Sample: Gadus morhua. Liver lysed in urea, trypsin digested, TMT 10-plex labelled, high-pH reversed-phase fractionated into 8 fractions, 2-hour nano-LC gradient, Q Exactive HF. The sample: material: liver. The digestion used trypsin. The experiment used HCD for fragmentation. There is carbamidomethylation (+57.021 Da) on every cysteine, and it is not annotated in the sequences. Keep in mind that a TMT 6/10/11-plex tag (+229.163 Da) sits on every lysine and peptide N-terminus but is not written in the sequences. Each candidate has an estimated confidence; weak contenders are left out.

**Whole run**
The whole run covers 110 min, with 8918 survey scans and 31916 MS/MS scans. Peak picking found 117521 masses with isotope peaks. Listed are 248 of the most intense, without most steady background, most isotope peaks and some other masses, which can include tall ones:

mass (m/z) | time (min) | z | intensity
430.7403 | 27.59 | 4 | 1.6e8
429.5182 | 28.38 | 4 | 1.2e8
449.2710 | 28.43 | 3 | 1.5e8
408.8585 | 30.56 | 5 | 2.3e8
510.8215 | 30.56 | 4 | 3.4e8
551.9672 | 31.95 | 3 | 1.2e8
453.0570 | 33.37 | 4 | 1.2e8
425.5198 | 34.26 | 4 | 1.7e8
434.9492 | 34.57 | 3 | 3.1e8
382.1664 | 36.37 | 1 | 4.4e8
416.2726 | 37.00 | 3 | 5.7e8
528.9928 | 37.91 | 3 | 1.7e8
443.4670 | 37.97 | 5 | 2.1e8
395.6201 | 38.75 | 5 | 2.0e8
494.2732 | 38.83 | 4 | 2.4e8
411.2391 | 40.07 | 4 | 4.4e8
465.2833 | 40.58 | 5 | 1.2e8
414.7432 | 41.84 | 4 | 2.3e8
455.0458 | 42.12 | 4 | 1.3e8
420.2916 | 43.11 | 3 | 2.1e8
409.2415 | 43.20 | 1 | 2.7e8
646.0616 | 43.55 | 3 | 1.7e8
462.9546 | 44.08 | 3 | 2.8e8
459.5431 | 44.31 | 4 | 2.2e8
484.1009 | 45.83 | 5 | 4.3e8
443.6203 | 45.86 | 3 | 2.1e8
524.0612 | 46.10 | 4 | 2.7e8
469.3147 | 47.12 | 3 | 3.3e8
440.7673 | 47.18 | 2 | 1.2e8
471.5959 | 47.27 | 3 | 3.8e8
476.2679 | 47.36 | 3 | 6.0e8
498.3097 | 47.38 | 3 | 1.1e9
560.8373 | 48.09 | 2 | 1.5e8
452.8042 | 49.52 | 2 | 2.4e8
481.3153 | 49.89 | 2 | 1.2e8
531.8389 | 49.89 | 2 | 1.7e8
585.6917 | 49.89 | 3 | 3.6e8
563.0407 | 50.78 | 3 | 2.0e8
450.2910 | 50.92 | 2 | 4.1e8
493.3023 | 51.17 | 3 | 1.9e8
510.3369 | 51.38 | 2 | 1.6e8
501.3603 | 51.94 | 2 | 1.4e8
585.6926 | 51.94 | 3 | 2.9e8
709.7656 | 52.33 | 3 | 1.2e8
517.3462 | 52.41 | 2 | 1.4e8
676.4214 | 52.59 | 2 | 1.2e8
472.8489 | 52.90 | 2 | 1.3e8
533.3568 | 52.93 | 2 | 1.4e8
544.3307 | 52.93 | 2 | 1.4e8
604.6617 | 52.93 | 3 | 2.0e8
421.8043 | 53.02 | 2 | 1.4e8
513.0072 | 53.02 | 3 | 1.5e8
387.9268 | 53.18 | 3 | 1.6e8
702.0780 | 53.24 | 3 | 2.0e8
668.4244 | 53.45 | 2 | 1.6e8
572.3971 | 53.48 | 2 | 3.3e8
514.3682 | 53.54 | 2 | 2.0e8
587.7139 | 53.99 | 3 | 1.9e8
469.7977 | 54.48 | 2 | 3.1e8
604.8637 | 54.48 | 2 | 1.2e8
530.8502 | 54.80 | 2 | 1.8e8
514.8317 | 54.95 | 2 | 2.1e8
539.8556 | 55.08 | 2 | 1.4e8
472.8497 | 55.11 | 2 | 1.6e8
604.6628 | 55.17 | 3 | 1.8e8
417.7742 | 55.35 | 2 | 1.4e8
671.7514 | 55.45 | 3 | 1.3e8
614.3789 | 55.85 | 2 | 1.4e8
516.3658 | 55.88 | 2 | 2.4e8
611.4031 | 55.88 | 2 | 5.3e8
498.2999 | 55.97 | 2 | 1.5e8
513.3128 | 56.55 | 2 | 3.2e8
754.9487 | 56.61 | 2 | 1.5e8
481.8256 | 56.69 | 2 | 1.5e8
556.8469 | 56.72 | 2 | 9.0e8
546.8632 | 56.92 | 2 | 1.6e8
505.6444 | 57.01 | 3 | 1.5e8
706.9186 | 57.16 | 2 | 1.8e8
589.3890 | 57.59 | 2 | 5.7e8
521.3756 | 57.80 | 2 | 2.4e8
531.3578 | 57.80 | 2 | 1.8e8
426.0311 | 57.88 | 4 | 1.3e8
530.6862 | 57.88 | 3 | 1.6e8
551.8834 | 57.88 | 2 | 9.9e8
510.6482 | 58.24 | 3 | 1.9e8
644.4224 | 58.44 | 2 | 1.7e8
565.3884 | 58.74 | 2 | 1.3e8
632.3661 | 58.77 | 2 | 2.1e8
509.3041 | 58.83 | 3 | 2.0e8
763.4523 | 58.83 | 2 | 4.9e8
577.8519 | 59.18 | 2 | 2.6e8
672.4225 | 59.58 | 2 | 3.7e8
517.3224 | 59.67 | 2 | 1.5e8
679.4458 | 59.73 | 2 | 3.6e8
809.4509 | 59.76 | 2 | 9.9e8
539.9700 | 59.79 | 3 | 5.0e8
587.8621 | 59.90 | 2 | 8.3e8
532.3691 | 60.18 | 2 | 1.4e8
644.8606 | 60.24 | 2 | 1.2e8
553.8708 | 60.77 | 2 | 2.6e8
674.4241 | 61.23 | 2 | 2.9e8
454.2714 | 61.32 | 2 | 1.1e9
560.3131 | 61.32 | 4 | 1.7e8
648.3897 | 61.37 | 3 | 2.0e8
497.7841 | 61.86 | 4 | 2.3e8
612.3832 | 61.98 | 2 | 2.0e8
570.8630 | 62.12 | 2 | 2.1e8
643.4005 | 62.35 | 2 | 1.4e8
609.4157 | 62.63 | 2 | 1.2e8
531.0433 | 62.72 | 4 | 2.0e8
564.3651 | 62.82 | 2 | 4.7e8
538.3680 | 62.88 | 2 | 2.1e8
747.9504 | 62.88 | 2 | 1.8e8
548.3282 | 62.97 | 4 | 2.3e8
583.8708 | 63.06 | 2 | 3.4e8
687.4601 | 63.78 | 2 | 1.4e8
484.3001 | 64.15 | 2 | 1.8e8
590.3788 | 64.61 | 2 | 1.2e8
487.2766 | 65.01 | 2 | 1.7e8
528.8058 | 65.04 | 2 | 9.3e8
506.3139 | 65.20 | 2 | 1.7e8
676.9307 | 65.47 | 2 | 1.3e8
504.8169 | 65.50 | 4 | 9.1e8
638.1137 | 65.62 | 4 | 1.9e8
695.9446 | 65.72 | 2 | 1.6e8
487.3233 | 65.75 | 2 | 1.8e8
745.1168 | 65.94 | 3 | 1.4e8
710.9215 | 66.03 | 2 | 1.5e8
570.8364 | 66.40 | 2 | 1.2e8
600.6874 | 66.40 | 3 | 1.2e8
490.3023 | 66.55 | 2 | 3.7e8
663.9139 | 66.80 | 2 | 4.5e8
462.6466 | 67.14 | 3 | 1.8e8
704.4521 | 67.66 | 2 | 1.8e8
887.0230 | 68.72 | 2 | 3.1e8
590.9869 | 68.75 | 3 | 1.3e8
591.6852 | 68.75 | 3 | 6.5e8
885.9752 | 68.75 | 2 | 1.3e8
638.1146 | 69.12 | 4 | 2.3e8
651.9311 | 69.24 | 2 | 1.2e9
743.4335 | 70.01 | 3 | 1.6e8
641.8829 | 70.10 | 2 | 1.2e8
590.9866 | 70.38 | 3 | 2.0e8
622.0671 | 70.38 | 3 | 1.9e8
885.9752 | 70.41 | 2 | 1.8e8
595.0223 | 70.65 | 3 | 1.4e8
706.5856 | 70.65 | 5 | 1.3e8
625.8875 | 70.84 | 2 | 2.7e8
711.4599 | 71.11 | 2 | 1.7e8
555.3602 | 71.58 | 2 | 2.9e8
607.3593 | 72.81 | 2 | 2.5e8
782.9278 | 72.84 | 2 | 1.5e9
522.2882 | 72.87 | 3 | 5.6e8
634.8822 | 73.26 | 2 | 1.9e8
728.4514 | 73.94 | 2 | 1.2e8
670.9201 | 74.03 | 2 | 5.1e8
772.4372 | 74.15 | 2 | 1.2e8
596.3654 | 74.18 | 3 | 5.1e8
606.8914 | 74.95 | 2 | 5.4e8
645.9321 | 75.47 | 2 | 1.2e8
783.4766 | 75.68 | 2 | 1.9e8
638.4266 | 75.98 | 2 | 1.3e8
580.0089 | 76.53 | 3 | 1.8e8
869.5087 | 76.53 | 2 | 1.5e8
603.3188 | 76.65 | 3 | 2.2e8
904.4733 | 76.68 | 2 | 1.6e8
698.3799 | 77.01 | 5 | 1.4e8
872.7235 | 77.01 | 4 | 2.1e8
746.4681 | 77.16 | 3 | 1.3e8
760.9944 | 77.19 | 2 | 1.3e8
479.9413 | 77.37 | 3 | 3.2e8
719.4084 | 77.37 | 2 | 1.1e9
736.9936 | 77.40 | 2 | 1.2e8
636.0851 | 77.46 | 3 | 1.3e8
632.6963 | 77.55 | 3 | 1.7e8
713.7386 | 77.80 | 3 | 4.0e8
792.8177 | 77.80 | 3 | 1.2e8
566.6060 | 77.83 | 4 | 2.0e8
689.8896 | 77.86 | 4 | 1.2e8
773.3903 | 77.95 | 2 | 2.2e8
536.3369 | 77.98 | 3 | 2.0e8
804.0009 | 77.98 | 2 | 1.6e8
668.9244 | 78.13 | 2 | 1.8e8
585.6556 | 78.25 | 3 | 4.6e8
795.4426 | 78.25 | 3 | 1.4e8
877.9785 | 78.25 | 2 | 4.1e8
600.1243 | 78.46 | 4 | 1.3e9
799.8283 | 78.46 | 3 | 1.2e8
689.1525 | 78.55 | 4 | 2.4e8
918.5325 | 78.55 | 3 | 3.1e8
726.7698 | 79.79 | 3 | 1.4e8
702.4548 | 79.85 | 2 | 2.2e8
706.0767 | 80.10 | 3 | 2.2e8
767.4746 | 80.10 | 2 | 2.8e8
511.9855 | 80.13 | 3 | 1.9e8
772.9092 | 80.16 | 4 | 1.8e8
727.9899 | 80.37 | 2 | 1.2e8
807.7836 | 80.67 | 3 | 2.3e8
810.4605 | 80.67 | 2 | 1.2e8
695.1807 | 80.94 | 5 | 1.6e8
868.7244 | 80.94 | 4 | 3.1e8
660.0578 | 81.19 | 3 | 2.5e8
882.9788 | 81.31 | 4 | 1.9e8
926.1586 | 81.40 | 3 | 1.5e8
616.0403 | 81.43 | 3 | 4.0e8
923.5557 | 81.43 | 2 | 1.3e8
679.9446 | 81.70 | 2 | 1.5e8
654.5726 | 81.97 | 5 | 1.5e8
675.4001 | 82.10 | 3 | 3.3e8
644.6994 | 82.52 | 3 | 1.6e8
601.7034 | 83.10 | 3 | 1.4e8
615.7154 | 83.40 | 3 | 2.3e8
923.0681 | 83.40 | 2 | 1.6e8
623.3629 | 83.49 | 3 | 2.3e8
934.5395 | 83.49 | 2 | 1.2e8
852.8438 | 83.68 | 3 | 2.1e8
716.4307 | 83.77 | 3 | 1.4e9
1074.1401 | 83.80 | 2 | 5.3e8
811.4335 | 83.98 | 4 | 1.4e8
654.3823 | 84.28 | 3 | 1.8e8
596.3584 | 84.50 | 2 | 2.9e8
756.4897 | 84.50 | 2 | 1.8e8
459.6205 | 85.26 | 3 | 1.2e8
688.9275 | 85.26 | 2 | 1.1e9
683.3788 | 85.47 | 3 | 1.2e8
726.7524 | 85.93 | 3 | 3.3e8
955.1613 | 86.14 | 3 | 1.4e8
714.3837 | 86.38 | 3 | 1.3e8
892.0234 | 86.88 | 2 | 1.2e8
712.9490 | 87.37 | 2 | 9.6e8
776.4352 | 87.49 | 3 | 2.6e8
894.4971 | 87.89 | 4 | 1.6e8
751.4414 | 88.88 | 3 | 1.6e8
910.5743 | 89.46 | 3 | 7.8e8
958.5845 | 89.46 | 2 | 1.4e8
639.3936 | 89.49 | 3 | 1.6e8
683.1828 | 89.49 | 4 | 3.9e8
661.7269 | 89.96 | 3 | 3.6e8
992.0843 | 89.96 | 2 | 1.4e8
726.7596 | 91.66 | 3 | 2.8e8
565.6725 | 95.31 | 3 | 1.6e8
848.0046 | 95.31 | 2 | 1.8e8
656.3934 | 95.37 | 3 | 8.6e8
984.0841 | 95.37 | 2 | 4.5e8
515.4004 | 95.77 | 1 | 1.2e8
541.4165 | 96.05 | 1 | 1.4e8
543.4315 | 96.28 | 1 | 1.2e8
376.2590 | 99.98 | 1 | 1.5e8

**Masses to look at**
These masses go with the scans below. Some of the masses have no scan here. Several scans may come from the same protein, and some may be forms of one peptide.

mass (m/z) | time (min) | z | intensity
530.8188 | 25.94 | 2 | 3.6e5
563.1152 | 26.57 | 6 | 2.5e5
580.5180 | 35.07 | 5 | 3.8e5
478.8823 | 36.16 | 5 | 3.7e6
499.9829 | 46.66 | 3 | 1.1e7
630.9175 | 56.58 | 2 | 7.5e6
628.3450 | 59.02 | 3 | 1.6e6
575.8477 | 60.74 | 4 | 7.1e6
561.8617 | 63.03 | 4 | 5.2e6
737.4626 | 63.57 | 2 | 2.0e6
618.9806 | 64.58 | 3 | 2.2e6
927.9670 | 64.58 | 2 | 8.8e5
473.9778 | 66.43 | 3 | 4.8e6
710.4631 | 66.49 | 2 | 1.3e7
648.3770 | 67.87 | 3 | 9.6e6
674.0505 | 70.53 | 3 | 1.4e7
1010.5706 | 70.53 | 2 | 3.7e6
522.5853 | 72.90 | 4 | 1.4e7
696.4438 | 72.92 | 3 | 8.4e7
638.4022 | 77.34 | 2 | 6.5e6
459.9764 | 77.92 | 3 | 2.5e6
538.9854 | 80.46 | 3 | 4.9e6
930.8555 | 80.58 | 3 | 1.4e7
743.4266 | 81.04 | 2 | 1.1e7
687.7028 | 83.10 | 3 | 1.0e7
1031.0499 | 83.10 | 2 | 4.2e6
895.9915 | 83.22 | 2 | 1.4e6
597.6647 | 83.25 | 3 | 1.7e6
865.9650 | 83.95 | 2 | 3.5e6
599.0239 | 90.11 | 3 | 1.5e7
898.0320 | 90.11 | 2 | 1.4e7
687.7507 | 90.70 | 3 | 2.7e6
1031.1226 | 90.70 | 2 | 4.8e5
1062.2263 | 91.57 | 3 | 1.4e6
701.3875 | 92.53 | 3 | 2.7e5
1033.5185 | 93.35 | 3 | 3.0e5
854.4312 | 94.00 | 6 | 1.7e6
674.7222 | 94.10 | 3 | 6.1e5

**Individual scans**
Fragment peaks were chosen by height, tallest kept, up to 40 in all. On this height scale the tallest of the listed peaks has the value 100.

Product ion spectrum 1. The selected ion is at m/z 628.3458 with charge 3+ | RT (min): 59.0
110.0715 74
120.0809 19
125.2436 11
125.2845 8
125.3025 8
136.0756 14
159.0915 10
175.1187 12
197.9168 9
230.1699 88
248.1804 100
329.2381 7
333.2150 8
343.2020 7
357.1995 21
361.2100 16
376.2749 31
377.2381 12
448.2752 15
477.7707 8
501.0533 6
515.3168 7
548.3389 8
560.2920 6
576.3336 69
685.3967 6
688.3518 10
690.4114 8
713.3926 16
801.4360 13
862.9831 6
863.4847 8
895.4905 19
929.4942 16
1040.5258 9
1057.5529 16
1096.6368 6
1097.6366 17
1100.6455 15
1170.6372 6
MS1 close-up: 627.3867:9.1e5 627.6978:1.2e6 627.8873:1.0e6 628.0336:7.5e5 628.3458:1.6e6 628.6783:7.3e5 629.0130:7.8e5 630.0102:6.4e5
Assigned peaks: imm. H 110.0715; imm. F 120.0809; imm. W 159.0915; y1+ 175.1187; cleaved tag 230.1699; b4++ 357.1995; b2+ 448.2752; b6++ 477.7707; a3+ 548.3389; y4+ 560.2920; b3+ 576.3336; a4+ 685.3967; y5+ 688.3518; b4+ 713.3926; y6+ 801.4360; y7+ 929.4942; y8-NH3+ 1040.5258; y8+ 1057.5529; y9+ 1170.6372
Putative peptide: AFQHLQQLQQAWR
Conf.: very high

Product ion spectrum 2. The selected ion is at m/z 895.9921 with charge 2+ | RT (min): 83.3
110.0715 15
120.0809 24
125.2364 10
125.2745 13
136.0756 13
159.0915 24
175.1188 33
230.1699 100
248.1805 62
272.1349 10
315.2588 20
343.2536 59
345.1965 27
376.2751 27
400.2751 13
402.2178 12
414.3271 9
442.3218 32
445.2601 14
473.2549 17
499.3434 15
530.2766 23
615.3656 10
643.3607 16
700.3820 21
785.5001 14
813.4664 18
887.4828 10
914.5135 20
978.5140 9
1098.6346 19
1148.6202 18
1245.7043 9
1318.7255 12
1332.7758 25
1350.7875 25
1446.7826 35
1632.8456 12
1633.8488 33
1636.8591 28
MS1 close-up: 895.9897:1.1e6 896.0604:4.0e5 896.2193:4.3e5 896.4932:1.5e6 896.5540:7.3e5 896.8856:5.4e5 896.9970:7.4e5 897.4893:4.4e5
Assigned peaks: imm. F 120.0809; imm. W 159.0915; y1+ 175.1188; cleaved tag 230.1699; y2-NH3+ 272.1349; b1+ 345.1965; b2+ 402.2178; a3+ 445.2601; b3+ 473.2549; b4+ 530.2766; a5+ 615.3656; b5+ 643.3607; b6+ 700.3820; b7+ 813.4664; precursor-NH3++ 887.4828; b8+ 914.5135; y8+ 978.5140; b10+ 1098.6346; y10+ 1148.6202; b11+ 1245.7043; y12+ 1318.7255; y14+ 1446.7826
Putative peptide: DGAGLGLTLAFAWNR
Conf.: very high

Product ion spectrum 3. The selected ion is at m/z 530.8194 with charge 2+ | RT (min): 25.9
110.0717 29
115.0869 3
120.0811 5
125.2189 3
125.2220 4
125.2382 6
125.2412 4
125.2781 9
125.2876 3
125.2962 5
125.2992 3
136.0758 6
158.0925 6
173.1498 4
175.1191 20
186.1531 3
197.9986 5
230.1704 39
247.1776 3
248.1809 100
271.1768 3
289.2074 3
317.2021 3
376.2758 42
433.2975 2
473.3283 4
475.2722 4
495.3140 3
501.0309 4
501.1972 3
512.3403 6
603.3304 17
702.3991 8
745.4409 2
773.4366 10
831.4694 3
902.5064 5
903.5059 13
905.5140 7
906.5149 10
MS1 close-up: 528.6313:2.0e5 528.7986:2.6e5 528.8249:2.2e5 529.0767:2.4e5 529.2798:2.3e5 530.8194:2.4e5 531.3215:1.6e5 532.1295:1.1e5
Assigned peaks: y1-NH3+ 158.0925; y1+ 175.1191; cleaved tag 230.1704; y2-NH3+ 271.1768; a1+ 289.2074; b1+ 317.2021; b3+ 475.2722; b4+ 603.3304; b5+ 702.3991; a6+ 745.4409; b6+ 773.4366
Putative peptide: SSAQVALR
Conf.: very high

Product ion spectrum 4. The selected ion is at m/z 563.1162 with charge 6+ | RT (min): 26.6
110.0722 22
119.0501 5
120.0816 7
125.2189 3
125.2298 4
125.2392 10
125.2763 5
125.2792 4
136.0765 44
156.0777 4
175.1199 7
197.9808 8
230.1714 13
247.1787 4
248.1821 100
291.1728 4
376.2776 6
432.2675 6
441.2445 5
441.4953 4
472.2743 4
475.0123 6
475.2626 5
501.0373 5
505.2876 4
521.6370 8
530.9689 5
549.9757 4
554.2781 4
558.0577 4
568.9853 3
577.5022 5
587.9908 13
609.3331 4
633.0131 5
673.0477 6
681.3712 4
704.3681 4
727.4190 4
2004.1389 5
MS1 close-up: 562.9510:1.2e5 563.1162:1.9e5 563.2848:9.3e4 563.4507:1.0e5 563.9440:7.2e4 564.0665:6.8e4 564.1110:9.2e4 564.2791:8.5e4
Assigned peaks: no assignments
Putative peptide: no peptide assigned

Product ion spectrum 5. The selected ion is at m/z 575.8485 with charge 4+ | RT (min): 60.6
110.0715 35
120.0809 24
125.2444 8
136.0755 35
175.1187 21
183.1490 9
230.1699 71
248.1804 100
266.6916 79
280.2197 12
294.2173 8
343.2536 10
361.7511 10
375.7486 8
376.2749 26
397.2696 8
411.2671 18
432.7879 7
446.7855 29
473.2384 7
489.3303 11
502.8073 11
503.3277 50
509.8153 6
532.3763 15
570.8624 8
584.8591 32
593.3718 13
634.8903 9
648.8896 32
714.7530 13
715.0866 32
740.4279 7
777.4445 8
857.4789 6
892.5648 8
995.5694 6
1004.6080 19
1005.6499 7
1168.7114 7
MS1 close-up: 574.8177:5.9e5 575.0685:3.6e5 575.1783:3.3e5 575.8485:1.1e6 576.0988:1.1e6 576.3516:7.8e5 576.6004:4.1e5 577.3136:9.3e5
Assigned peaks: imm. F 120.0809; imm. Y 136.0755; y1+ 175.1187; cleaved tag 230.1699; y2++ 266.6916; b1++ 294.2173; b2++ 375.7486; b3++ 411.2671; b4++ 446.7855; internal-PLFD 473.2384; y6++ 502.8073; b5++ 503.3277; y2+ 532.3763; b6++ 584.8591; b7++ 648.8896; y10++ 740.4279; y4-NH3+ 777.4445; y12++ 857.4789; b4+ 892.5648; y6+ 1004.6080; b5+ 1005.6499; b6+ 1168.7114
Putative peptide: KYAALYQPLFDKR
Conf.: very high

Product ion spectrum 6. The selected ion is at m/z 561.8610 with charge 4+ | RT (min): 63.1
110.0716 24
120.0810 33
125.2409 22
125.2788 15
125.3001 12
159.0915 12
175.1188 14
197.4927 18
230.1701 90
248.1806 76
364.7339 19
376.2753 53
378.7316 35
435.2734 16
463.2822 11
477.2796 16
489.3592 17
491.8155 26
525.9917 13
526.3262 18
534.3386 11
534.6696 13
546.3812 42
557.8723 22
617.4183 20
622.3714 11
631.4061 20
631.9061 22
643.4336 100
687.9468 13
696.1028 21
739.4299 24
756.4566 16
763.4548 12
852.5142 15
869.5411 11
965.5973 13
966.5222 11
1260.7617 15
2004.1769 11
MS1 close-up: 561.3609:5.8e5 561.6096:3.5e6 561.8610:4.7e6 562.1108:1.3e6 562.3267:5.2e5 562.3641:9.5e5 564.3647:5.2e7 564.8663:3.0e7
Assigned peaks: imm. F 120.0810; cleaved tag 230.1701; y1+ 376.2753; b4++ 378.7316; b5++ 435.2734; y2+ 489.3592; b6++ 491.8155; b9+++ 534.3386; b9+++ isotope 534.6696; y3+ 546.3812; y6++ 557.8723; b8++ 622.3714; y7++ 631.4061; y7++ isotope 631.9061; y4+ 643.4336; y8++ 687.9468; b4-NH3+ 739.4299; b4+ 756.4566; b5-NH3+ 852.5142; b5+ 869.5411; b6-NH3+ 965.5973
Putative peptide: RQLELLFNKPGLK at M+1
Conf.: very high

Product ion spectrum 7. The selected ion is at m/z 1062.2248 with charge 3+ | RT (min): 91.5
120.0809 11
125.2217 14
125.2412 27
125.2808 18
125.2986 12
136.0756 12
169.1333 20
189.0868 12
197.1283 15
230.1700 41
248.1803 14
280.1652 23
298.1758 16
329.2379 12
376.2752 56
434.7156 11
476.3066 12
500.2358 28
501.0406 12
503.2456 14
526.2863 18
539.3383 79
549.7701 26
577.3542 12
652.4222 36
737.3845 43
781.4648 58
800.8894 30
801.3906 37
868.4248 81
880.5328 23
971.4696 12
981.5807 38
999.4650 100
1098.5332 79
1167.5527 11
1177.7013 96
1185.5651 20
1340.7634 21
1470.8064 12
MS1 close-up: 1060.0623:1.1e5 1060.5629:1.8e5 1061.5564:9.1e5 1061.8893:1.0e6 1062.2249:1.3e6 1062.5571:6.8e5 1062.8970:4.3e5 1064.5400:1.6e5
Assigned peaks: imm. F 120.0809; imm. Y 136.0756; internal-PV-CO 169.1333; internal-ST 189.0868; internal-PV 197.1283; cleaved tag 230.1700; internal-PVT-H2O 280.1652; internal-PVT 298.1758; b1+ 329.2379; y1+ 376.2752; b2+ 476.3066; internal-LEYP 503.2456; internal-PVTVE 526.2863; y2+ 539.3383; b3+ 577.3542; y3+ 652.4222; b4+ 737.3845; y4+ 781.4648; b5+ 868.4248; y5+ 880.5328; a6+ 971.4696; y6+ 981.5807; b6+ 999.4650; b7+ 1098.5332; b8-H2O+ 1167.5527; y8+ 1177.7013; b8+ 1185.5651; y9+ 1340.7634
Putative peptide: VFTCMMVSTSNLLEYPVTVEIYK at M+2
Conf.: very high

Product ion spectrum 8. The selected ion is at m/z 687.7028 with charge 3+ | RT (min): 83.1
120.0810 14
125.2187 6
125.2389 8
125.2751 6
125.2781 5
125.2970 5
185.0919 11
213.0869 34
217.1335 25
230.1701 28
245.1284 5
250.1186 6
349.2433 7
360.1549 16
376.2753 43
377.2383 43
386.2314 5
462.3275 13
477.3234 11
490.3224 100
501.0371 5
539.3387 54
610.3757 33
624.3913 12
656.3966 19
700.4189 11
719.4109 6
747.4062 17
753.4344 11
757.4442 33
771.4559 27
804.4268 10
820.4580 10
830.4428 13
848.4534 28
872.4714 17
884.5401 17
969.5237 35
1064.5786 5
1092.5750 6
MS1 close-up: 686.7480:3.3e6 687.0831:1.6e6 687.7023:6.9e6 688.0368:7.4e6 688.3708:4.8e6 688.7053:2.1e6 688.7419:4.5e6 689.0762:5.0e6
Assigned peaks: imm. F 120.0810; internal-PD-CO 185.0919; internal-PD 213.0869; internal-PF-CO 217.1335; cleaved tag 230.1701; internal-PF 245.1284; a1+ 349.2433; internal-FPD 360.1549; y1+ 376.2753; b1+ 377.2383; a2+ 462.3275; b2+ 490.3224; y2+ 539.3387; y3+ 610.3757; a4+ 719.4109; b4+ 747.4062; y4+ 757.4442; a5+ 820.4580; b5-H2O+ 830.4428; b5+ 848.4534; y5+ 872.4714; y6+ 969.5237; a7+ 1064.5786; b7+ 1092.5750
Putative peptide: FIPCTPFPDFAYK
Conf.: very high

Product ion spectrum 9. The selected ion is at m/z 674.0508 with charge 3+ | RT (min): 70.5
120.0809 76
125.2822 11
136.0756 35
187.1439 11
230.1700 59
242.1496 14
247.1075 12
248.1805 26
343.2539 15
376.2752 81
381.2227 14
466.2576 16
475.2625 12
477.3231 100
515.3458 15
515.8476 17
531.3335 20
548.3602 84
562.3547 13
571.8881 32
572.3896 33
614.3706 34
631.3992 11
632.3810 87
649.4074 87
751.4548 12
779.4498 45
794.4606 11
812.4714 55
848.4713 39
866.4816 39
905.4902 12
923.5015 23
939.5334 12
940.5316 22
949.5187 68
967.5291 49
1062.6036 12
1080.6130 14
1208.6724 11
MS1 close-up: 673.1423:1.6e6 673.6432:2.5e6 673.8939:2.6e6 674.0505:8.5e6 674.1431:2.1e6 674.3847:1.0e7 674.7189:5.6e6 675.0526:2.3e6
Assigned peaks: imm. F 120.0809; imm. Y 136.0756; cleaved tag 230.1700; internal-LQ 242.1496; b1+ 343.2539; y1+ 376.2752; y2+ 477.3231; b3+ 531.3335; y3+ 548.3602; b4-H2O+ 614.3706; y4-H2O+ 631.3992; b4+ 632.3810; y4+ 649.4074; a5+ 751.4548; b5+ 779.4498; y5-H2O+ 794.4606; y5+ 812.4714; b6-H2O+ 848.4713; b6+ 866.4816; y6-NH3+ 923.5015; a7+ 939.5334; y6+ 940.5316; b7-H2O+ 949.5187; b7+ 967.5291; b8-H2O+ 1062.6036; b8+ 1080.6130; b9+ 1208.6724
Putative peptide: LSTTFSTLQYTATK
Conf.: very high

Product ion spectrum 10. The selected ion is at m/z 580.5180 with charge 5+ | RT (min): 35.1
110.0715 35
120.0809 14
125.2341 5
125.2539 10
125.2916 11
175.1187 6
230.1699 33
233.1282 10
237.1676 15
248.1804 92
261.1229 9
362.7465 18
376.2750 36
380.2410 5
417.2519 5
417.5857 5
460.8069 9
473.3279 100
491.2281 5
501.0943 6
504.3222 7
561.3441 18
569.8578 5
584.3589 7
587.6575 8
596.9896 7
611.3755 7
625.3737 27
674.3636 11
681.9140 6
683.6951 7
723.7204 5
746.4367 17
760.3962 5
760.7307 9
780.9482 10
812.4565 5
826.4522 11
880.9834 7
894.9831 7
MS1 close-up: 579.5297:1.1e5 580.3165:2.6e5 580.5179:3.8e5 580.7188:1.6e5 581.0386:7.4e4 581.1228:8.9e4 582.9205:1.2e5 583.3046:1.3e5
Assigned peaks: imm. H 110.0715; imm. F 120.0809; cleaved tag 230.1699; internal-PY-CO 233.1282; y2++ 237.1676; internal-PY 261.1229; b2++ 362.7465; y1+ 376.2750; b7+++ 417.2519; b7+++ isotope 417.5857; b4++ 460.8069; y2+ 473.3279; b5++ 504.3222; b6++ 561.3441; y3-NH3+ 584.3589; b11+++ 596.9896; b7++ 625.3737; b8++ 681.9140; b13+++ 683.6951; b9++ 746.4367; b10++ 826.4522; b11++ 894.9831
Putative peptide: HKPVSNQIECHPYFTQPK at M+1
Conf.: moderate
Could also be: HKPVSNQIECHPYFTQ[Deamidated]PK (very low)
Either deamidation, or the instrument picked a heavier isotope.

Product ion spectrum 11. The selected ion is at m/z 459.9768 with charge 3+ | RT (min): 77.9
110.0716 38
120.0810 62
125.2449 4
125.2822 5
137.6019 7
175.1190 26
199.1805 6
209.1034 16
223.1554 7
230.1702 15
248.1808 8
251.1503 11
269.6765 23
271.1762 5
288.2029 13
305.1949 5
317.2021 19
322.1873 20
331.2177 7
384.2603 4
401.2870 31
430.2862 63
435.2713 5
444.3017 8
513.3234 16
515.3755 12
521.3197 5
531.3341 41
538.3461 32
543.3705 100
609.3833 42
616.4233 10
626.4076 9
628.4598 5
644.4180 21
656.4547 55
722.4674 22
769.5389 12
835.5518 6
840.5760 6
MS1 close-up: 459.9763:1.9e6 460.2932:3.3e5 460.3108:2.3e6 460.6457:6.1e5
Assigned peaks: imm. H 110.0716; y1+ 175.1190; internal-AH 209.1034; internal-HL-CO 223.1554; cleaved tag 230.1702; internal-HL 251.1503; y4++ 269.6765; y2-NH3+ 271.1762; y2+ 288.2029; y5++ 305.1949; b1+ 317.2021; internal-LAH 322.1873; y3-NH3+ 384.2603; y3+ 401.2870; b2+ 430.2862; internal-LLAH 435.2713; a3+ 515.3755; y4-NH3+ 521.3197; y4+ 538.3461; b3+ 543.3705; y5+ 609.3833; a4+ 628.4598; b4+ 656.4547; y6+ 722.4674; b5+ 769.5389; y7+ 835.5518; b6+ 840.5760
Putative peptide: SLLLLAHLIR
Conf.: very high

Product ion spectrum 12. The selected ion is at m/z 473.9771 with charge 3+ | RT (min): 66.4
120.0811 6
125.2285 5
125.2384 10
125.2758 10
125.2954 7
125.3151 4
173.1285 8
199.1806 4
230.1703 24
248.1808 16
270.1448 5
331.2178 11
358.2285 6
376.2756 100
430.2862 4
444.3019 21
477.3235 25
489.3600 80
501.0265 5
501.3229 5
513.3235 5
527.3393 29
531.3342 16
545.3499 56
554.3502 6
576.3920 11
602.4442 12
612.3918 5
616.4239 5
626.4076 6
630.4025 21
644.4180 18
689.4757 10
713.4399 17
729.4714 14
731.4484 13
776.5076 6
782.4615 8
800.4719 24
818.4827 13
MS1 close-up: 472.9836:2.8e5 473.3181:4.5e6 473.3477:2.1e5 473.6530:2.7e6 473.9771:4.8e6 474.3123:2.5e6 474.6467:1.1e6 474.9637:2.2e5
Assigned peaks: cleaved tag 230.1703; b1+ 331.2178; y1+ 376.2756; b2+ 444.3019; y2+ 489.3600; b3-H2O+ 527.3393; b3+ 545.3499; y3+ 602.4442; a4+ 616.4239; b4-H2O+ 626.4076; b4+ 644.4180; y4+ 689.4757; b5-H2O+ 713.4399; b5+ 731.4484; y5+ 776.5076; b6-H2O+ 800.4719; b6+ 818.4827
Putative peptide: TITVSSLIK
Conf.: very high
Probable second peptide in the scan: SLTVVLVTK, charge 3, m/z 473.32; its peaks: b2+ 430.2862; y2+ 477.3235; b3+ 531.3342; y3+ 576.3920; b4+ 630.4025; b5+ 729.4714

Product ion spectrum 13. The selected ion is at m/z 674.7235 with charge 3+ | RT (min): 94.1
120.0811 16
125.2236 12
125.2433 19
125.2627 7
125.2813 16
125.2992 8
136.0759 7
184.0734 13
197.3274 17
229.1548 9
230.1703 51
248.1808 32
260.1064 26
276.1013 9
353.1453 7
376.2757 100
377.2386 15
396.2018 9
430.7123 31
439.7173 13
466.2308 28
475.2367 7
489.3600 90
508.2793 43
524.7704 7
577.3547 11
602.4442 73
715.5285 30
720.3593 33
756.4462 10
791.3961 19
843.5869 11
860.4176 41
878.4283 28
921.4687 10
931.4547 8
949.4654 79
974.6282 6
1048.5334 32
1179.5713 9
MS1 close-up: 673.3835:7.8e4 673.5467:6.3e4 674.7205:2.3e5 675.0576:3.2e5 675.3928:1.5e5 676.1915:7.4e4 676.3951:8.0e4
Assigned peaks: imm. F 120.0811; cleaved tag 230.1703; internal-MQ 260.1064; y1+ 376.2757; b1+ 377.2386; y2+ 489.3600; b2+ 508.2793; y3+ 602.4442; y4+ 715.5285; b4+ 720.3593; b5+ 791.3961; y5+ 843.5869; b6-H2O+ 860.4176; b6+ 878.4283; a7+ 921.4687; b7-H2O+ 931.4547; b7+ 949.4654; y6+ 974.6282; b8+ 1048.5334; b9+ 1179.5713
Putative peptide: FMPDASAVMQLLLK
Conf.: very high

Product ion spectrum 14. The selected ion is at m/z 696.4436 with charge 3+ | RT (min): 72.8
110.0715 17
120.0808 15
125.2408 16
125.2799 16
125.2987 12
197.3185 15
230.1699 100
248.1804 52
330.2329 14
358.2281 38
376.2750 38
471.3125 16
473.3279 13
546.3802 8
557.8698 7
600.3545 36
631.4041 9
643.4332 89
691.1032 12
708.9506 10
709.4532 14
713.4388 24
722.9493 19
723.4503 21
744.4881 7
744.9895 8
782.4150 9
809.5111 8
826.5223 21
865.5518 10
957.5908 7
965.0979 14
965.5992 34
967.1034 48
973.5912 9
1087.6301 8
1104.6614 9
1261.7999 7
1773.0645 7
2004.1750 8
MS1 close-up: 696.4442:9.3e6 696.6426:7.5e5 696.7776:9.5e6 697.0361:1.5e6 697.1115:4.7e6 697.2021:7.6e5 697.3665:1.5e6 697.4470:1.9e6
Assigned peaks: imm. F 120.0808; cleaved tag 230.1699; a1+ 330.2329; b1+ 358.2281; y1+ 376.2750; b2+ 471.3125; y3+ 546.3802; y6++ 557.8698; b3+ 600.3545; y7++ 631.4041; y4+ 643.4332; b4+ 713.4388; b8++ 722.9493; b8++ isotope 723.4503; y9++ 744.4881; y9++ isotope 744.9895; b5+ 826.5223; y11++ 865.5518; b6+ 973.5912; b7+ 1087.6301; y7+ 1261.7999
Putative peptide: QLELLFNKPGLK
Conf.: very high

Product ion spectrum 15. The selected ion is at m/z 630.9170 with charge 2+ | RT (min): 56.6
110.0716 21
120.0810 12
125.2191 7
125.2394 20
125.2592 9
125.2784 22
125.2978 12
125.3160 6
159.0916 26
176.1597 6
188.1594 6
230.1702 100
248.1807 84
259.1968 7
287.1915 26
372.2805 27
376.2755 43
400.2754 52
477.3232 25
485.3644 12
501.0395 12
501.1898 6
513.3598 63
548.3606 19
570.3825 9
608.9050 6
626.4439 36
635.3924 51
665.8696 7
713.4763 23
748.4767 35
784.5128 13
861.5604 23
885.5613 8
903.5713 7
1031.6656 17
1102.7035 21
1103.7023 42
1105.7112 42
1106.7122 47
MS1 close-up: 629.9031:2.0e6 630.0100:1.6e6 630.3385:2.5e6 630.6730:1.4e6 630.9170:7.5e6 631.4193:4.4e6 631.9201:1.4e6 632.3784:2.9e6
Assigned peaks: cleaved tag 230.1702; a1+ 259.1968; b1+ 287.1915; a2+ 372.2805; y1+ 376.2755; b2+ 400.2754; y2+ 477.3232; a3+ 485.3644; b3+ 513.3598; y3+ 548.3606; b4+ 626.4439; y4+ 635.3924; b5+ 713.4763; y5+ 748.4767; b6+ 784.5128; y6+ 861.5604; b7+ 885.5613
Putative peptide: GLLLSATK
Conf.: very high

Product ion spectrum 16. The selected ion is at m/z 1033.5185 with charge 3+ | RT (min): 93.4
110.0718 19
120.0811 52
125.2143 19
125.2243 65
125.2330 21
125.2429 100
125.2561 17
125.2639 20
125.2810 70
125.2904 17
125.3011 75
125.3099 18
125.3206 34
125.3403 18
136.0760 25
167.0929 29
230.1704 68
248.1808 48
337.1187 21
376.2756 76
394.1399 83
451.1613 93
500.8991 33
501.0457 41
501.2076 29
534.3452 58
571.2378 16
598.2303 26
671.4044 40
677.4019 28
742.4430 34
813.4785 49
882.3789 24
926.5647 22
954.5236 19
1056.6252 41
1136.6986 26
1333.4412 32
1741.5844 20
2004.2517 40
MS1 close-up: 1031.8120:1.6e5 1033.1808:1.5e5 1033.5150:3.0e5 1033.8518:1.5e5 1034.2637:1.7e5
Assigned peaks: no assignments
Putative peptide: no peptide assigned

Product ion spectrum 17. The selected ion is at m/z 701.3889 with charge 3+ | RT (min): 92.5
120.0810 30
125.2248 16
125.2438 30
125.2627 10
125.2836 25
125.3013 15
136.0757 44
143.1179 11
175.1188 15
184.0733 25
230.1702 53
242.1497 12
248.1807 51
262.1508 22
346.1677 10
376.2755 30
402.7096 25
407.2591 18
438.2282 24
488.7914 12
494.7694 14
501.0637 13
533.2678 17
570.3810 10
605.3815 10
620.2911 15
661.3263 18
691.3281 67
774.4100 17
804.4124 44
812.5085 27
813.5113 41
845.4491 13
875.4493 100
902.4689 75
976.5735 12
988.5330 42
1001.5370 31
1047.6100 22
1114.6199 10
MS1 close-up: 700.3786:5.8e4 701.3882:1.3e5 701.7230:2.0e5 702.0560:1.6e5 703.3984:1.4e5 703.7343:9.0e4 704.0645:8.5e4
Assigned peaks: y1+ 175.1188; cleaved tag 230.1702; internal-IQ 242.1497; y2+ 262.1508; y5+ 533.2678; b3+ 620.2911; y6+ 661.3263; b4+ 691.3281; y7+ 774.4100; b5+ 804.4124; y8+ 845.4491; b6+ 875.4493; y9+ 902.4689; b7+ 988.5330; y10+ 1001.5370; y11+ 1114.6199
Putative peptide: CTEAIALLVGAIQAAESR
Conf.: very high

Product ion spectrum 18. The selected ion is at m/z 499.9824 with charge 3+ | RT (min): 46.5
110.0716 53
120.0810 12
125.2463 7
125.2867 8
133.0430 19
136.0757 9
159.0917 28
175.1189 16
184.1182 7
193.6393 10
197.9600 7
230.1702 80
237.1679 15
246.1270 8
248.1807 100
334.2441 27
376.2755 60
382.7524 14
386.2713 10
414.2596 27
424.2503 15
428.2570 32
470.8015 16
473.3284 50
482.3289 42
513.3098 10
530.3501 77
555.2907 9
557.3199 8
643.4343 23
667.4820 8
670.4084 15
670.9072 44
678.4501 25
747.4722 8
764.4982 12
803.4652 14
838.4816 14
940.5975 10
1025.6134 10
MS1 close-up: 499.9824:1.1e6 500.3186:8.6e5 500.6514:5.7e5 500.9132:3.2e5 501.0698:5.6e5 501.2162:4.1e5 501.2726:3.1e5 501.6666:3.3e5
Assigned peaks: imm. C(cam) 133.0430; b1++ 193.6393; cleaved tag 230.1702; y2++ 237.1679; y1+ 376.2755; b1+ 386.2713; b5++ 428.2570; y2+ 473.3284; b2-NH3+ 482.3289; b7++ 513.3098; y3+ 530.3501; y4+ 643.4343; b4-NH3+ 678.4501; y5+ 803.4652; b5-NH3+ 838.4816; b7+ 1025.6134
Putative peptide: RLPVCLGPK
Conf.: very high

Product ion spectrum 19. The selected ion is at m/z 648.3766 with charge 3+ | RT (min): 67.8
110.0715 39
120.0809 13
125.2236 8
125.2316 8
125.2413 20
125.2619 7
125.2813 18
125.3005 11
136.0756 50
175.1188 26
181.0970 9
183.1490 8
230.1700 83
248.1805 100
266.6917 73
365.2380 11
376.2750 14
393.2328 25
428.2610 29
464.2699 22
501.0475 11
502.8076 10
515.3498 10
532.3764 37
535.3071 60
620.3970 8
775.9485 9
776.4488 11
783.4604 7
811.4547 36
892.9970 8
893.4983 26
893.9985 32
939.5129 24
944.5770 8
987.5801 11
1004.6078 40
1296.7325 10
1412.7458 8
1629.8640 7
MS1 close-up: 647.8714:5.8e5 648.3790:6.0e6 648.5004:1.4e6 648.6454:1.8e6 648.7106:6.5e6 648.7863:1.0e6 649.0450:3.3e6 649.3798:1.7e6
Compared with scan 5, the neutral mass is about 357.26 Da lighter. The peaks in common include that scan's y1+, y2+, y2++, y6+ and y6++. Shifted by that mass: scan 5's b4+ to 535.3071 (b3+ here), b6+ to 811.4547 (b5+ here).
Assigned peaks: imm. F 120.0809; imm. Y 136.0756; y1+ 175.1188; cleaved tag 230.1700; y2++ 266.6917; a1+ 365.2380; b1+ 393.2328; b2+ 464.2699; y6++ 502.8076; y2-NH3+ 515.3498; y2+ 532.3764; b3+ 535.3071; y11++ 775.9485; y11++ isotope 776.4488; a5+ 783.4604; b5+ 811.4547; b6+ 939.5129; y6-NH3+ 987.5801; y6+ 1004.6078
Putative peptide: YAALYQPLFDKR
Conf.: very high

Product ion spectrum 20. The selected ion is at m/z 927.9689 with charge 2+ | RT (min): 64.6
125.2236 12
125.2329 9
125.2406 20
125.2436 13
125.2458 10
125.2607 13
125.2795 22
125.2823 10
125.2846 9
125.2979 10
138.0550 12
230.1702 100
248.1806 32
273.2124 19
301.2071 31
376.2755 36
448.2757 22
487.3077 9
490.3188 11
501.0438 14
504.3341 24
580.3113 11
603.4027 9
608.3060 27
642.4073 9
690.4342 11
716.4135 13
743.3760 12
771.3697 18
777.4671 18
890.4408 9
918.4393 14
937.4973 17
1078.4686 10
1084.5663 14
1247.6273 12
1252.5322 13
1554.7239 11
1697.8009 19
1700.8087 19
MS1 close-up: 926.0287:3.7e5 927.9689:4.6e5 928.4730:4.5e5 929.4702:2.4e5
Assigned peaks: cleaved tag 230.1702; a1+ 273.2124; b1+ 301.2071; y1+ 376.2755; b2+ 448.2757; y2-NH3+ 487.3077; y2+ 504.3341; a3+ 580.3113; y3+ 603.4027; b3+ 608.3060; y4+ 690.4342; a4+ 743.3760; b4+ 771.3697; y5+ 777.4671; a5+ 890.4408; b5+ 918.4393; y6+ 937.4973; b6+ 1078.4686; y7+ 1084.5663; y8+ 1247.6273; b8+ 1252.5322; y10+ 1554.7239
Putative peptide: AFCYFCSSVQK
Conf.: very high

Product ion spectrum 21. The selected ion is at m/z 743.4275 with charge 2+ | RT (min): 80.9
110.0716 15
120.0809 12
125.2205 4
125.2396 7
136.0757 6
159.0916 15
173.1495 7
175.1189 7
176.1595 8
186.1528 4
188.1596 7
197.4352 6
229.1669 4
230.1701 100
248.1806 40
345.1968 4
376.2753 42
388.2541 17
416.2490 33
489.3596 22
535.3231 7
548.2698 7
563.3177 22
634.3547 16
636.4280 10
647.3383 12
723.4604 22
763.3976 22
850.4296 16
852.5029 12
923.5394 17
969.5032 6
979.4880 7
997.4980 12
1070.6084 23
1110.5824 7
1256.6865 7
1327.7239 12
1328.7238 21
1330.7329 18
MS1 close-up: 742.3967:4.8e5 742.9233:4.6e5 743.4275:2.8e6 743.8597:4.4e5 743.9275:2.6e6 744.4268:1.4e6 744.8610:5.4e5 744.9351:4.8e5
Assigned peaks: imm. F 120.0809; imm. W 159.0916; cleaved tag 230.1701; y1+ 376.2753; a1+ 388.2541; b1+ 416.2490; y2+ 489.3596; a2+ 535.3231; b2+ 563.3177; b3+ 634.3547; y3+ 636.4280; y4+ 723.4604; b4+ 763.3976; b5+ 850.4296; y5+ 852.5029; y6+ 923.5394; a6+ 969.5032; b6-H2O+ 979.4880; b6+ 997.4980; y7+ 1070.6084; b7+ 1110.5824
Putative peptide: WFAESFLK
Conf.: very high

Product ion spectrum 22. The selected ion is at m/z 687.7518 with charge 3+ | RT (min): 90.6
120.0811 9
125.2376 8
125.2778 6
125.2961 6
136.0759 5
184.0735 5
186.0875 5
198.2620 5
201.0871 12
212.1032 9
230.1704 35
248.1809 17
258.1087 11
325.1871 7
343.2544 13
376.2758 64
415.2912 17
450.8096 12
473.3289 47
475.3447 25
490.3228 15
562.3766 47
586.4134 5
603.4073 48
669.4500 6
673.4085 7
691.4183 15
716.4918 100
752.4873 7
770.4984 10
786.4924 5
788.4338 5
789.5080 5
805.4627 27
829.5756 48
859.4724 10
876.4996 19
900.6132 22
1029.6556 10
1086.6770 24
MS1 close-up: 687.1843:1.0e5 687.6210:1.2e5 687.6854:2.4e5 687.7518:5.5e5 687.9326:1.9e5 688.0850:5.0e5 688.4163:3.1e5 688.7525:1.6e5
Assigned peaks: imm. F 120.0811; internal-AN 186.0875; internal-AE 201.0871; cleaved tag 230.1704; internal-AEG 258.1087; b1+ 343.2544; y1+ 376.2758; y2+ 475.3447; b2+ 490.3228; y3+ 562.3766; b3+ 603.4073; y4-H2O+ 673.4085; y4+ 691.4183; b4+ 716.4918; y5-NH3+ 788.4338; y5+ 805.4627; b5+ 829.5756; y6-NH3+ 859.4724; y6+ 876.4996; b6+ 900.6132; b7+ 1029.6556; b8+ 1086.6770
Putative peptide: IFLIIAEGVANESVK
Conf.: very high

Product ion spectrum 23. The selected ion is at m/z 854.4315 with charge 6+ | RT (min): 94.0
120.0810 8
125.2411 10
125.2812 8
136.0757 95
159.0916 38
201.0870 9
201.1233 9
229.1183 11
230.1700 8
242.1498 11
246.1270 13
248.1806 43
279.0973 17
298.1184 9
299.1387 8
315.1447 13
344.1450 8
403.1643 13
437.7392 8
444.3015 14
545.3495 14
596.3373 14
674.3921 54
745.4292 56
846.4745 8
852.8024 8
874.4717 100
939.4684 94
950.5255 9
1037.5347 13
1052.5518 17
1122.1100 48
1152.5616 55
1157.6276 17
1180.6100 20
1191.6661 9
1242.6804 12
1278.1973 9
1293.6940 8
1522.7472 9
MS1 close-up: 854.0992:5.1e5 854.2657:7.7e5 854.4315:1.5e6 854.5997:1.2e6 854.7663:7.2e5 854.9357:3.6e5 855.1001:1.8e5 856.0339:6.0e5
Assigned peaks: no assignments
Putative peptide: no confident match

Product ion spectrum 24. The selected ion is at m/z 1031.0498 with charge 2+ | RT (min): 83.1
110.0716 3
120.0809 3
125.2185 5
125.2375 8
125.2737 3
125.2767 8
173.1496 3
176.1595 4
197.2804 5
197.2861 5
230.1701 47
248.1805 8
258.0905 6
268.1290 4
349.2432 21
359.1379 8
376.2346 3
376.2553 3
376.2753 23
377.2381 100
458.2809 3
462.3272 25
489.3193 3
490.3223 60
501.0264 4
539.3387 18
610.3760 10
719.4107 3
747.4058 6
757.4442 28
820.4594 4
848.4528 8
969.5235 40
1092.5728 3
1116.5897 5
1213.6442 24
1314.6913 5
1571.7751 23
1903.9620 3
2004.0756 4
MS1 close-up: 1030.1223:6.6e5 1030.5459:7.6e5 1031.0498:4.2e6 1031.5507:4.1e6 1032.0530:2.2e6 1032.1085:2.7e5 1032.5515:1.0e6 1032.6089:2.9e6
Same neutral mass as scan 8, at another charge and at about the same time. Shared peaks include that scan's b4+, b5+, b7+, y1+, y2+, y3+, y4+ and y6+.
Assigned peaks: imm. F 120.0809; cleaved tag 230.1701; internal-PC 258.0905; a1+ 349.2432; internal-PCT 359.1379; y1+ 376.2753; b1+ 377.2381; a2+ 462.3272; b2+ 490.3223; y2+ 539.3387; y3+ 610.3760; a4+ 719.4107; b4+ 747.4058; y4+ 757.4442; a5+ 820.4594; b5+ 848.4528; y6+ 969.5235; b7+ 1092.5728; y7+ 1116.5897; y8+ 1213.6442; y9+ 1314.6913; y11+ 1571.7751
Putative peptide: FIPCTPFPDFAYK
Conf.: very high

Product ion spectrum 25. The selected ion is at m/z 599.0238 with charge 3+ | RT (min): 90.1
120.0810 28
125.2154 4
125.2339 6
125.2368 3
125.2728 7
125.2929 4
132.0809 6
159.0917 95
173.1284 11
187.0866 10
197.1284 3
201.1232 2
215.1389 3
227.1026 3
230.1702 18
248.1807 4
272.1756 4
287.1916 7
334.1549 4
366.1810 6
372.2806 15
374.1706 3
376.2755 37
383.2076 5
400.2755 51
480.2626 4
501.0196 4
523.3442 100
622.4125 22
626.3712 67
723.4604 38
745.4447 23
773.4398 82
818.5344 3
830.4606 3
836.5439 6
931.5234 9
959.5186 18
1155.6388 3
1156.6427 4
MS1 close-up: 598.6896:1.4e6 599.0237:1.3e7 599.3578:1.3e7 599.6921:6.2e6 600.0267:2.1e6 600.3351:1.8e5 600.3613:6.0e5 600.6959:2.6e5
Assigned peaks: imm. F 120.0810; imm. W 159.0917; internal-TV-CO 173.1284; internal-LT-H2O 197.1284; internal-TV 201.1232; internal-LT 215.1389; internal-PE 227.1026; cleaved tag 230.1702; b1+ 287.1916; internal-FW 334.1549; a2+ 372.2806; internal-PEF 374.1706; y1+ 376.2755; b2+ 400.2755; y2+ 523.3442; y3+ 622.4125; b4+ 626.3712; y4+ 723.4604; a5+ 745.4447; b5+ 773.4398; y5-H2O+ 818.5344; y5+ 836.5439; a6+ 931.5234; b6+ 959.5186; b8-H2O+ 1155.6388
Putative peptide: GIPEFWLTVFK
Conf.: very high

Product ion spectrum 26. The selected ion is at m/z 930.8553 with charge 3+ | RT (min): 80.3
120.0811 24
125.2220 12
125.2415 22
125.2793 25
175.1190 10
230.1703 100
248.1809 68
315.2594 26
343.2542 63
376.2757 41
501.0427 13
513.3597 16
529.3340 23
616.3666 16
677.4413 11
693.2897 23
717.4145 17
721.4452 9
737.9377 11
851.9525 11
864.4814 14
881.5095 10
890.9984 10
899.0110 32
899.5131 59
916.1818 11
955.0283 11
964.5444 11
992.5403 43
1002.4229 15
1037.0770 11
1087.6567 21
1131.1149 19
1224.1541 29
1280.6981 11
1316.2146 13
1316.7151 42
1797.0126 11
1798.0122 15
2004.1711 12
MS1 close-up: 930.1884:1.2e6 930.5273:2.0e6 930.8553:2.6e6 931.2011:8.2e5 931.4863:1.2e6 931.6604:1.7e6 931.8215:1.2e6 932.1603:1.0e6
Assigned peaks: imm. F 120.0811; cleaved tag 230.1703; a1+ 315.2594; b1+ 343.2542; y1+ 376.2757; b2+ 529.3340; b3+ 616.3666; y4+ 677.4413; b4+ 717.4145; b5+ 864.4814; y14++ 899.0110; y14++ isotope 899.5131; a6+ 964.5444; b6+ 992.5403; y8+ 1087.6567; y14+ 1797.0126; y14+ isotope 1798.0122
Putative peptide: LWSTFQPPEMVRPALESTLK at M+2
Conf.: high

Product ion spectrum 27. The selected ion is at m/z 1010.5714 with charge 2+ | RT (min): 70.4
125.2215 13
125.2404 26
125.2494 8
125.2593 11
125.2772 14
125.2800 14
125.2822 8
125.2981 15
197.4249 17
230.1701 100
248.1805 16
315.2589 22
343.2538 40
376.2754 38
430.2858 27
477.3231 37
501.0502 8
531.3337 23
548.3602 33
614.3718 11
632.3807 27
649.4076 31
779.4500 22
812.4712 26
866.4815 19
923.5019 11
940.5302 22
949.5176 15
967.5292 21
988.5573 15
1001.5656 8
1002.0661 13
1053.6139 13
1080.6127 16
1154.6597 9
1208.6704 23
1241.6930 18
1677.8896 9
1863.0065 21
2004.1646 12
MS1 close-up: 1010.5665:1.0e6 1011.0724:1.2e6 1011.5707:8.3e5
Same neutral mass as scan 9, in a different charge state and at about the same time. Recurring here: scan 9's b8+, b9+, y1+, y2+, y3+, y4+, y5+ and y6+.
Assigned peaks: cleaved tag 230.1701; a1+ 315.2589; b1+ 343.2538; y1+ 376.2754; b2+ 430.2858; y2+ 477.3231; b3+ 531.3337; y3+ 548.3602; b4-H2O+ 614.3718; b4+ 632.3807; y4+ 649.4076; b5+ 779.4500; y5+ 812.4712; b6+ 866.4815; y6-NH3+ 923.5019; y6+ 940.5302; b7-H2O+ 949.5176; b7+ 967.5292; precursor-H2O++ 1001.5656; precursor-NH3++ 1002.0661; y7+ 1053.6139; b8+ 1080.6127; y8+ 1154.6597; b9+ 1208.6704; y9+ 1241.6930; y13+ 1677.8896
Putative peptide: LSTTFSTLQYTATK
Conf.: very high

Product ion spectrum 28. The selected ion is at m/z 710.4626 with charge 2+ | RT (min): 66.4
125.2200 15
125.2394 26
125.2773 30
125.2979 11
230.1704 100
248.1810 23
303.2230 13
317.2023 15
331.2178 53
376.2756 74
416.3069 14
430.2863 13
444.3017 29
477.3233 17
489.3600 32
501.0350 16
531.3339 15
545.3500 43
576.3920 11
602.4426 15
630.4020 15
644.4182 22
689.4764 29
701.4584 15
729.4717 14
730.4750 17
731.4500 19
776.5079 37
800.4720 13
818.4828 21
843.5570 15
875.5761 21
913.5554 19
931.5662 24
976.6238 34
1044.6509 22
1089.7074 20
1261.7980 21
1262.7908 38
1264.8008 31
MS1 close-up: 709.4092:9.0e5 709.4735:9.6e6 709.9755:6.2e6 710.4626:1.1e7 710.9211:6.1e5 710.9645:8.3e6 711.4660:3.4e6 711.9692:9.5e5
The same neutral mass as scan 12, in a different charge state and at about the same time. Shared peaks include that scan's b4+, b5+, b6+, y1+, y2+, y3+, y4+ and y5+.
Assigned peaks: cleaved tag 230.1704; a1+ 303.2230; b1+ 331.2178; y1+ 376.2756; a2+ 416.3069; b2+ 444.3017; y2+ 489.3600; b3+ 545.3500; y3+ 602.4426; b4+ 644.4182; y4+ 689.4764; precursor-H2O++ 701.4584; b5+ 731.4500; y5+ 776.5079; b6-H2O+ 800.4720; b6+ 818.4828; y6+ 875.5761; b7-H2O+ 913.5554; b7+ 931.5662; y7+ 976.6238; b8+ 1044.6509; y8+ 1089.7074
Putative peptide: TITVSSLIK
Conf.: very high
Probable second peptide in the scan: SLTVVLVTK, charge 2, m/z 709.47; its peaks: b2+ 430.2863; y2+ 477.3233; b3+ 531.3339; y3+ 576.3920; b4+ 630.4020; b5+ 729.4717

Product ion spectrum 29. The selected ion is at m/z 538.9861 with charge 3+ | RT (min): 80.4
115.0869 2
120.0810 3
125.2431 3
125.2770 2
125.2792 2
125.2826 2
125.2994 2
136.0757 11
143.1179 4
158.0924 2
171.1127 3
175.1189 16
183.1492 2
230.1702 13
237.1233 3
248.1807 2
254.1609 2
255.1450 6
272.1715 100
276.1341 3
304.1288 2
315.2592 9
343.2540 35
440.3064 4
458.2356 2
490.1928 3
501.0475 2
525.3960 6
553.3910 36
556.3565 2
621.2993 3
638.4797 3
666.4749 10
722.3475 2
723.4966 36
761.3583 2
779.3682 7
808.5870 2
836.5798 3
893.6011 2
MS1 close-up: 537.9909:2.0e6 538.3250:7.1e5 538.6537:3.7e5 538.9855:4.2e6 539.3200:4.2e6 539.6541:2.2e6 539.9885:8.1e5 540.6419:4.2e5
Assigned peaks: imm. Y 136.0757; internal-LG-CO 143.1179; y1-NH3+ 158.0924; internal-LG 171.1127; y1+ 175.1189; cleaved tag 230.1702; y2-H2O+ 254.1609; y2-NH3+ 255.1450; y2+ 272.1715; a1+ 315.2592; b1+ 343.2540; b2+ 440.3064; y4+ 458.2356; a3+ 525.3960; b3+ 553.3910; y5+ 621.2993; a4+ 638.4797; b4+ 666.4749; y6+ 722.3475; b5+ 723.4966; y7-H2O+ 761.3583; y7+ 779.3682; a6+ 808.5870; b6+ 836.5798; b7+ 893.6011
Putative peptide: IPLLGLGTYADPR
Conf.: very high

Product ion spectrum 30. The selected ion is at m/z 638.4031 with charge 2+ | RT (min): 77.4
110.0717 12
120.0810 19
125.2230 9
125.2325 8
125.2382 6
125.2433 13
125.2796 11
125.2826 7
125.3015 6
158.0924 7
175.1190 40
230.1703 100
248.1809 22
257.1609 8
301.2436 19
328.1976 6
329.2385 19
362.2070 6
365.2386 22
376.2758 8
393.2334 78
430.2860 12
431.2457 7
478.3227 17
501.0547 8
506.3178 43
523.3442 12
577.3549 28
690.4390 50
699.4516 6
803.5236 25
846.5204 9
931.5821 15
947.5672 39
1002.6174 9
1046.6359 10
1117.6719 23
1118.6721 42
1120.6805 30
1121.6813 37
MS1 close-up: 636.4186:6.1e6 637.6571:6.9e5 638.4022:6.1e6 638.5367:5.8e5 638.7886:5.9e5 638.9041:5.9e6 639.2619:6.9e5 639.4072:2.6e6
Assigned peaks: imm. F 120.0810; y1-NH3+ 158.0924; y1+ 175.1190; cleaved tag 230.1703; y2-NH3+ 257.1609; a1+ 301.2436; y3-NH3+ 328.1976; b1+ 329.2385; internal-TFL 362.2070; b2+ 430.2860; b3+ 577.3549; b4+ 690.4390; y6+ 699.4516; b5+ 803.5236; y7+ 846.5204; b6+ 931.5821; y8+ 947.5672; b7+ 1002.6174
Putative peptide: VTFLLQAVR
Conf.: very high

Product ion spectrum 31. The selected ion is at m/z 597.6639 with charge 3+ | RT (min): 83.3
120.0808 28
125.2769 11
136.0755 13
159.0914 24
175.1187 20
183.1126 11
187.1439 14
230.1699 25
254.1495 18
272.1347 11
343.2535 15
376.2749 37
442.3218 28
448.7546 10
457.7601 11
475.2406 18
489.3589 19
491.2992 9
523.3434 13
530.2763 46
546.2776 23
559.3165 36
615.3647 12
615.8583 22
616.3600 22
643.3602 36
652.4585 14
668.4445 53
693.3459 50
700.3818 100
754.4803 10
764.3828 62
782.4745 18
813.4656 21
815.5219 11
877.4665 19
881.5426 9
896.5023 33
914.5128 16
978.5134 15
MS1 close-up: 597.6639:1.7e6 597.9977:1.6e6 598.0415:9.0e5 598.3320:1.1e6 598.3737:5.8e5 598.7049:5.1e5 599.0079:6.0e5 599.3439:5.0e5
Same neutral mass as scan 2, at another charge and at about the same time. The peaks in common include scan 2's b4+, b5+, b6+, b7+, b8+, y1+ and y8+.
Assigned peaks: imm. F 120.0808; imm. W 159.0914; y1+ 175.1187; cleaved tag 230.1699; y2-NH3+ 272.1347; y3+ 475.2406; b4+ 530.2763; y4+ 546.2776; a5+ 615.3647; b5+ 643.3602; y5+ 693.3459; b6+ 700.3818; y6+ 764.3828; b7+ 813.4656; y7+ 877.4665; b8-H2O+ 896.5023; b8+ 914.5128; y8+ 978.5134
Putative peptide: DGAGLGLTLAFAWNR
Conf.: very high

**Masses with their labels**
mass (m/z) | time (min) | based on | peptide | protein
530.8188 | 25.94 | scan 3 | SSAQVALR | akr1d1
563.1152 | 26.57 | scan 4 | unknown | -
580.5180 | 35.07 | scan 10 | HKPVSNQIECHPYFTQPK at M+1 (uncertain) | akr1d1
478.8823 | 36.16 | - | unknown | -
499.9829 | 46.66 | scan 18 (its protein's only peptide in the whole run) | RLPVCLGPK | f9b (rests on one peptide)
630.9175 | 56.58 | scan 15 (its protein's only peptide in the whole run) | GLLLSATK | SEC14-like protein 2 (A0A8C5APF6) (rests on one peptide)
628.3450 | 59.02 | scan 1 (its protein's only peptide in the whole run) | AFQHLQQLQQAWR | PGGT1B (rests on one peptide)
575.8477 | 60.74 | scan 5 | KYAALYQPLFDKR | nap1l1
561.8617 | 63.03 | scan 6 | RQLELLFNKPGLK at M+1 | akr1d1
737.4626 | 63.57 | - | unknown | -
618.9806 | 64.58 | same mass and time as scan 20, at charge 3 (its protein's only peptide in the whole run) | AFCYFCSSVQK | znf330 (rests on one peptide)
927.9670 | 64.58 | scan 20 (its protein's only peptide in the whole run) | AFCYFCSSVQK | znf330 (rests on one peptide)
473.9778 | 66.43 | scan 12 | TITVSSLIK | alcama
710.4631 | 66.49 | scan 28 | TITVSSLIK | alcama
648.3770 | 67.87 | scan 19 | YAALYQPLFDKR | nap1l1
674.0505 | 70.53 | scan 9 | LSTTFSTLQYTATK | alcama
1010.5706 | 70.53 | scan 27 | LSTTFSTLQYTATK | alcama
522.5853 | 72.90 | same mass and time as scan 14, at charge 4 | QLELLFNKPGLK | akr1d1
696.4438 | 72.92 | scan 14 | QLELLFNKPGLK | akr1d1
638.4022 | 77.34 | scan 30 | VTFLLQAVR | kpnb3
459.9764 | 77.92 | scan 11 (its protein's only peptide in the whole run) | SLLLLAHLIR | clint1a (rests on one peptide)
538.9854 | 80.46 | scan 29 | IPLLGLGTYADPR | akr1d1
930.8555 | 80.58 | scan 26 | LWSTFQPPEMVRPALESTLK at M+2 | akr1d1
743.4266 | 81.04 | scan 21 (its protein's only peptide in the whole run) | WFAESFLK | triap1 (rests on one peptide)
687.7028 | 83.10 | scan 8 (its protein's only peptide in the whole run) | FIPCTPFPDFAYK | dpysl3 (rests on one peptide)
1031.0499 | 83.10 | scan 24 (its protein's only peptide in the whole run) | FIPCTPFPDFAYK | dpysl3 (rests on one peptide)
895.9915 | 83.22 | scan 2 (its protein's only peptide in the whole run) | DGAGLGLTLAFAWNR | Aspartate dehydrogenase domain-containing protein (A0A8C4ZC35) (rests on one peptide)
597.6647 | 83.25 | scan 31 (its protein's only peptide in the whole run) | DGAGLGLTLAFAWNR | Aspartate dehydrogenase domain-containing protein (A0A8C4ZC35) (rests on one peptide)
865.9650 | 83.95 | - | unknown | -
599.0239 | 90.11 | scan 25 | GIPEFWLTVFK | nap1l1
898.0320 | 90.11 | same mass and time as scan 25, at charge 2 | GIPEFWLTVFK | nap1l1
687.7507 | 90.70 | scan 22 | IFLIIAEGVANESVK | kpnb3
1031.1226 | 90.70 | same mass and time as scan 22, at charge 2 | IFLIIAEGVANESVK | kpnb3
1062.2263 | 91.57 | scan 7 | VFTCMMVSTSNLLEYPVTVEIYK at M+2 | alcama
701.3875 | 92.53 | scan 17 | CTEAIALLVGAIQAAESR | kpnb3
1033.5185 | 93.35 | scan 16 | unknown | -
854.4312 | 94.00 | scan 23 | unknown | -
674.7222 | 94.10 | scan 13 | FMPDASAVMQLLLK | kpnb3

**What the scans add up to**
- Scans 3, 6, 10, 14, 26 and 29: 6 peptides of NADP-dependent oxidoreductase domain-containing protein (akr1d1, A0A8C5AUB8). These scans cover residues 19-31, 89-108, 175-205 and 255-262 of its 327 residues.
- Scans 5, 19 and 25: 3 peptides of Nucleosome assembly protein 1-like 1 (nap1l1, A0A8C5BK71). These scans cover residues 151-163 and 212-222 of its 439 residues.
- Scans 7, 9, 12, 27 and 28: 3 peptides of Activated leukocyte cell adhesion molecule a (alcama, A0A8C5CDI8). These scans cover residues 107-129, 195-208 and 478-486 of its 612 residues.
- Scans 13, 17, 22 and 30: 4 peptides of TOG domain-containing protein (kpnb3, A0A8C4YU75). These scans cover residues 38-46, 569-582, 940-957 and 1034-1048 of its 1099 residues.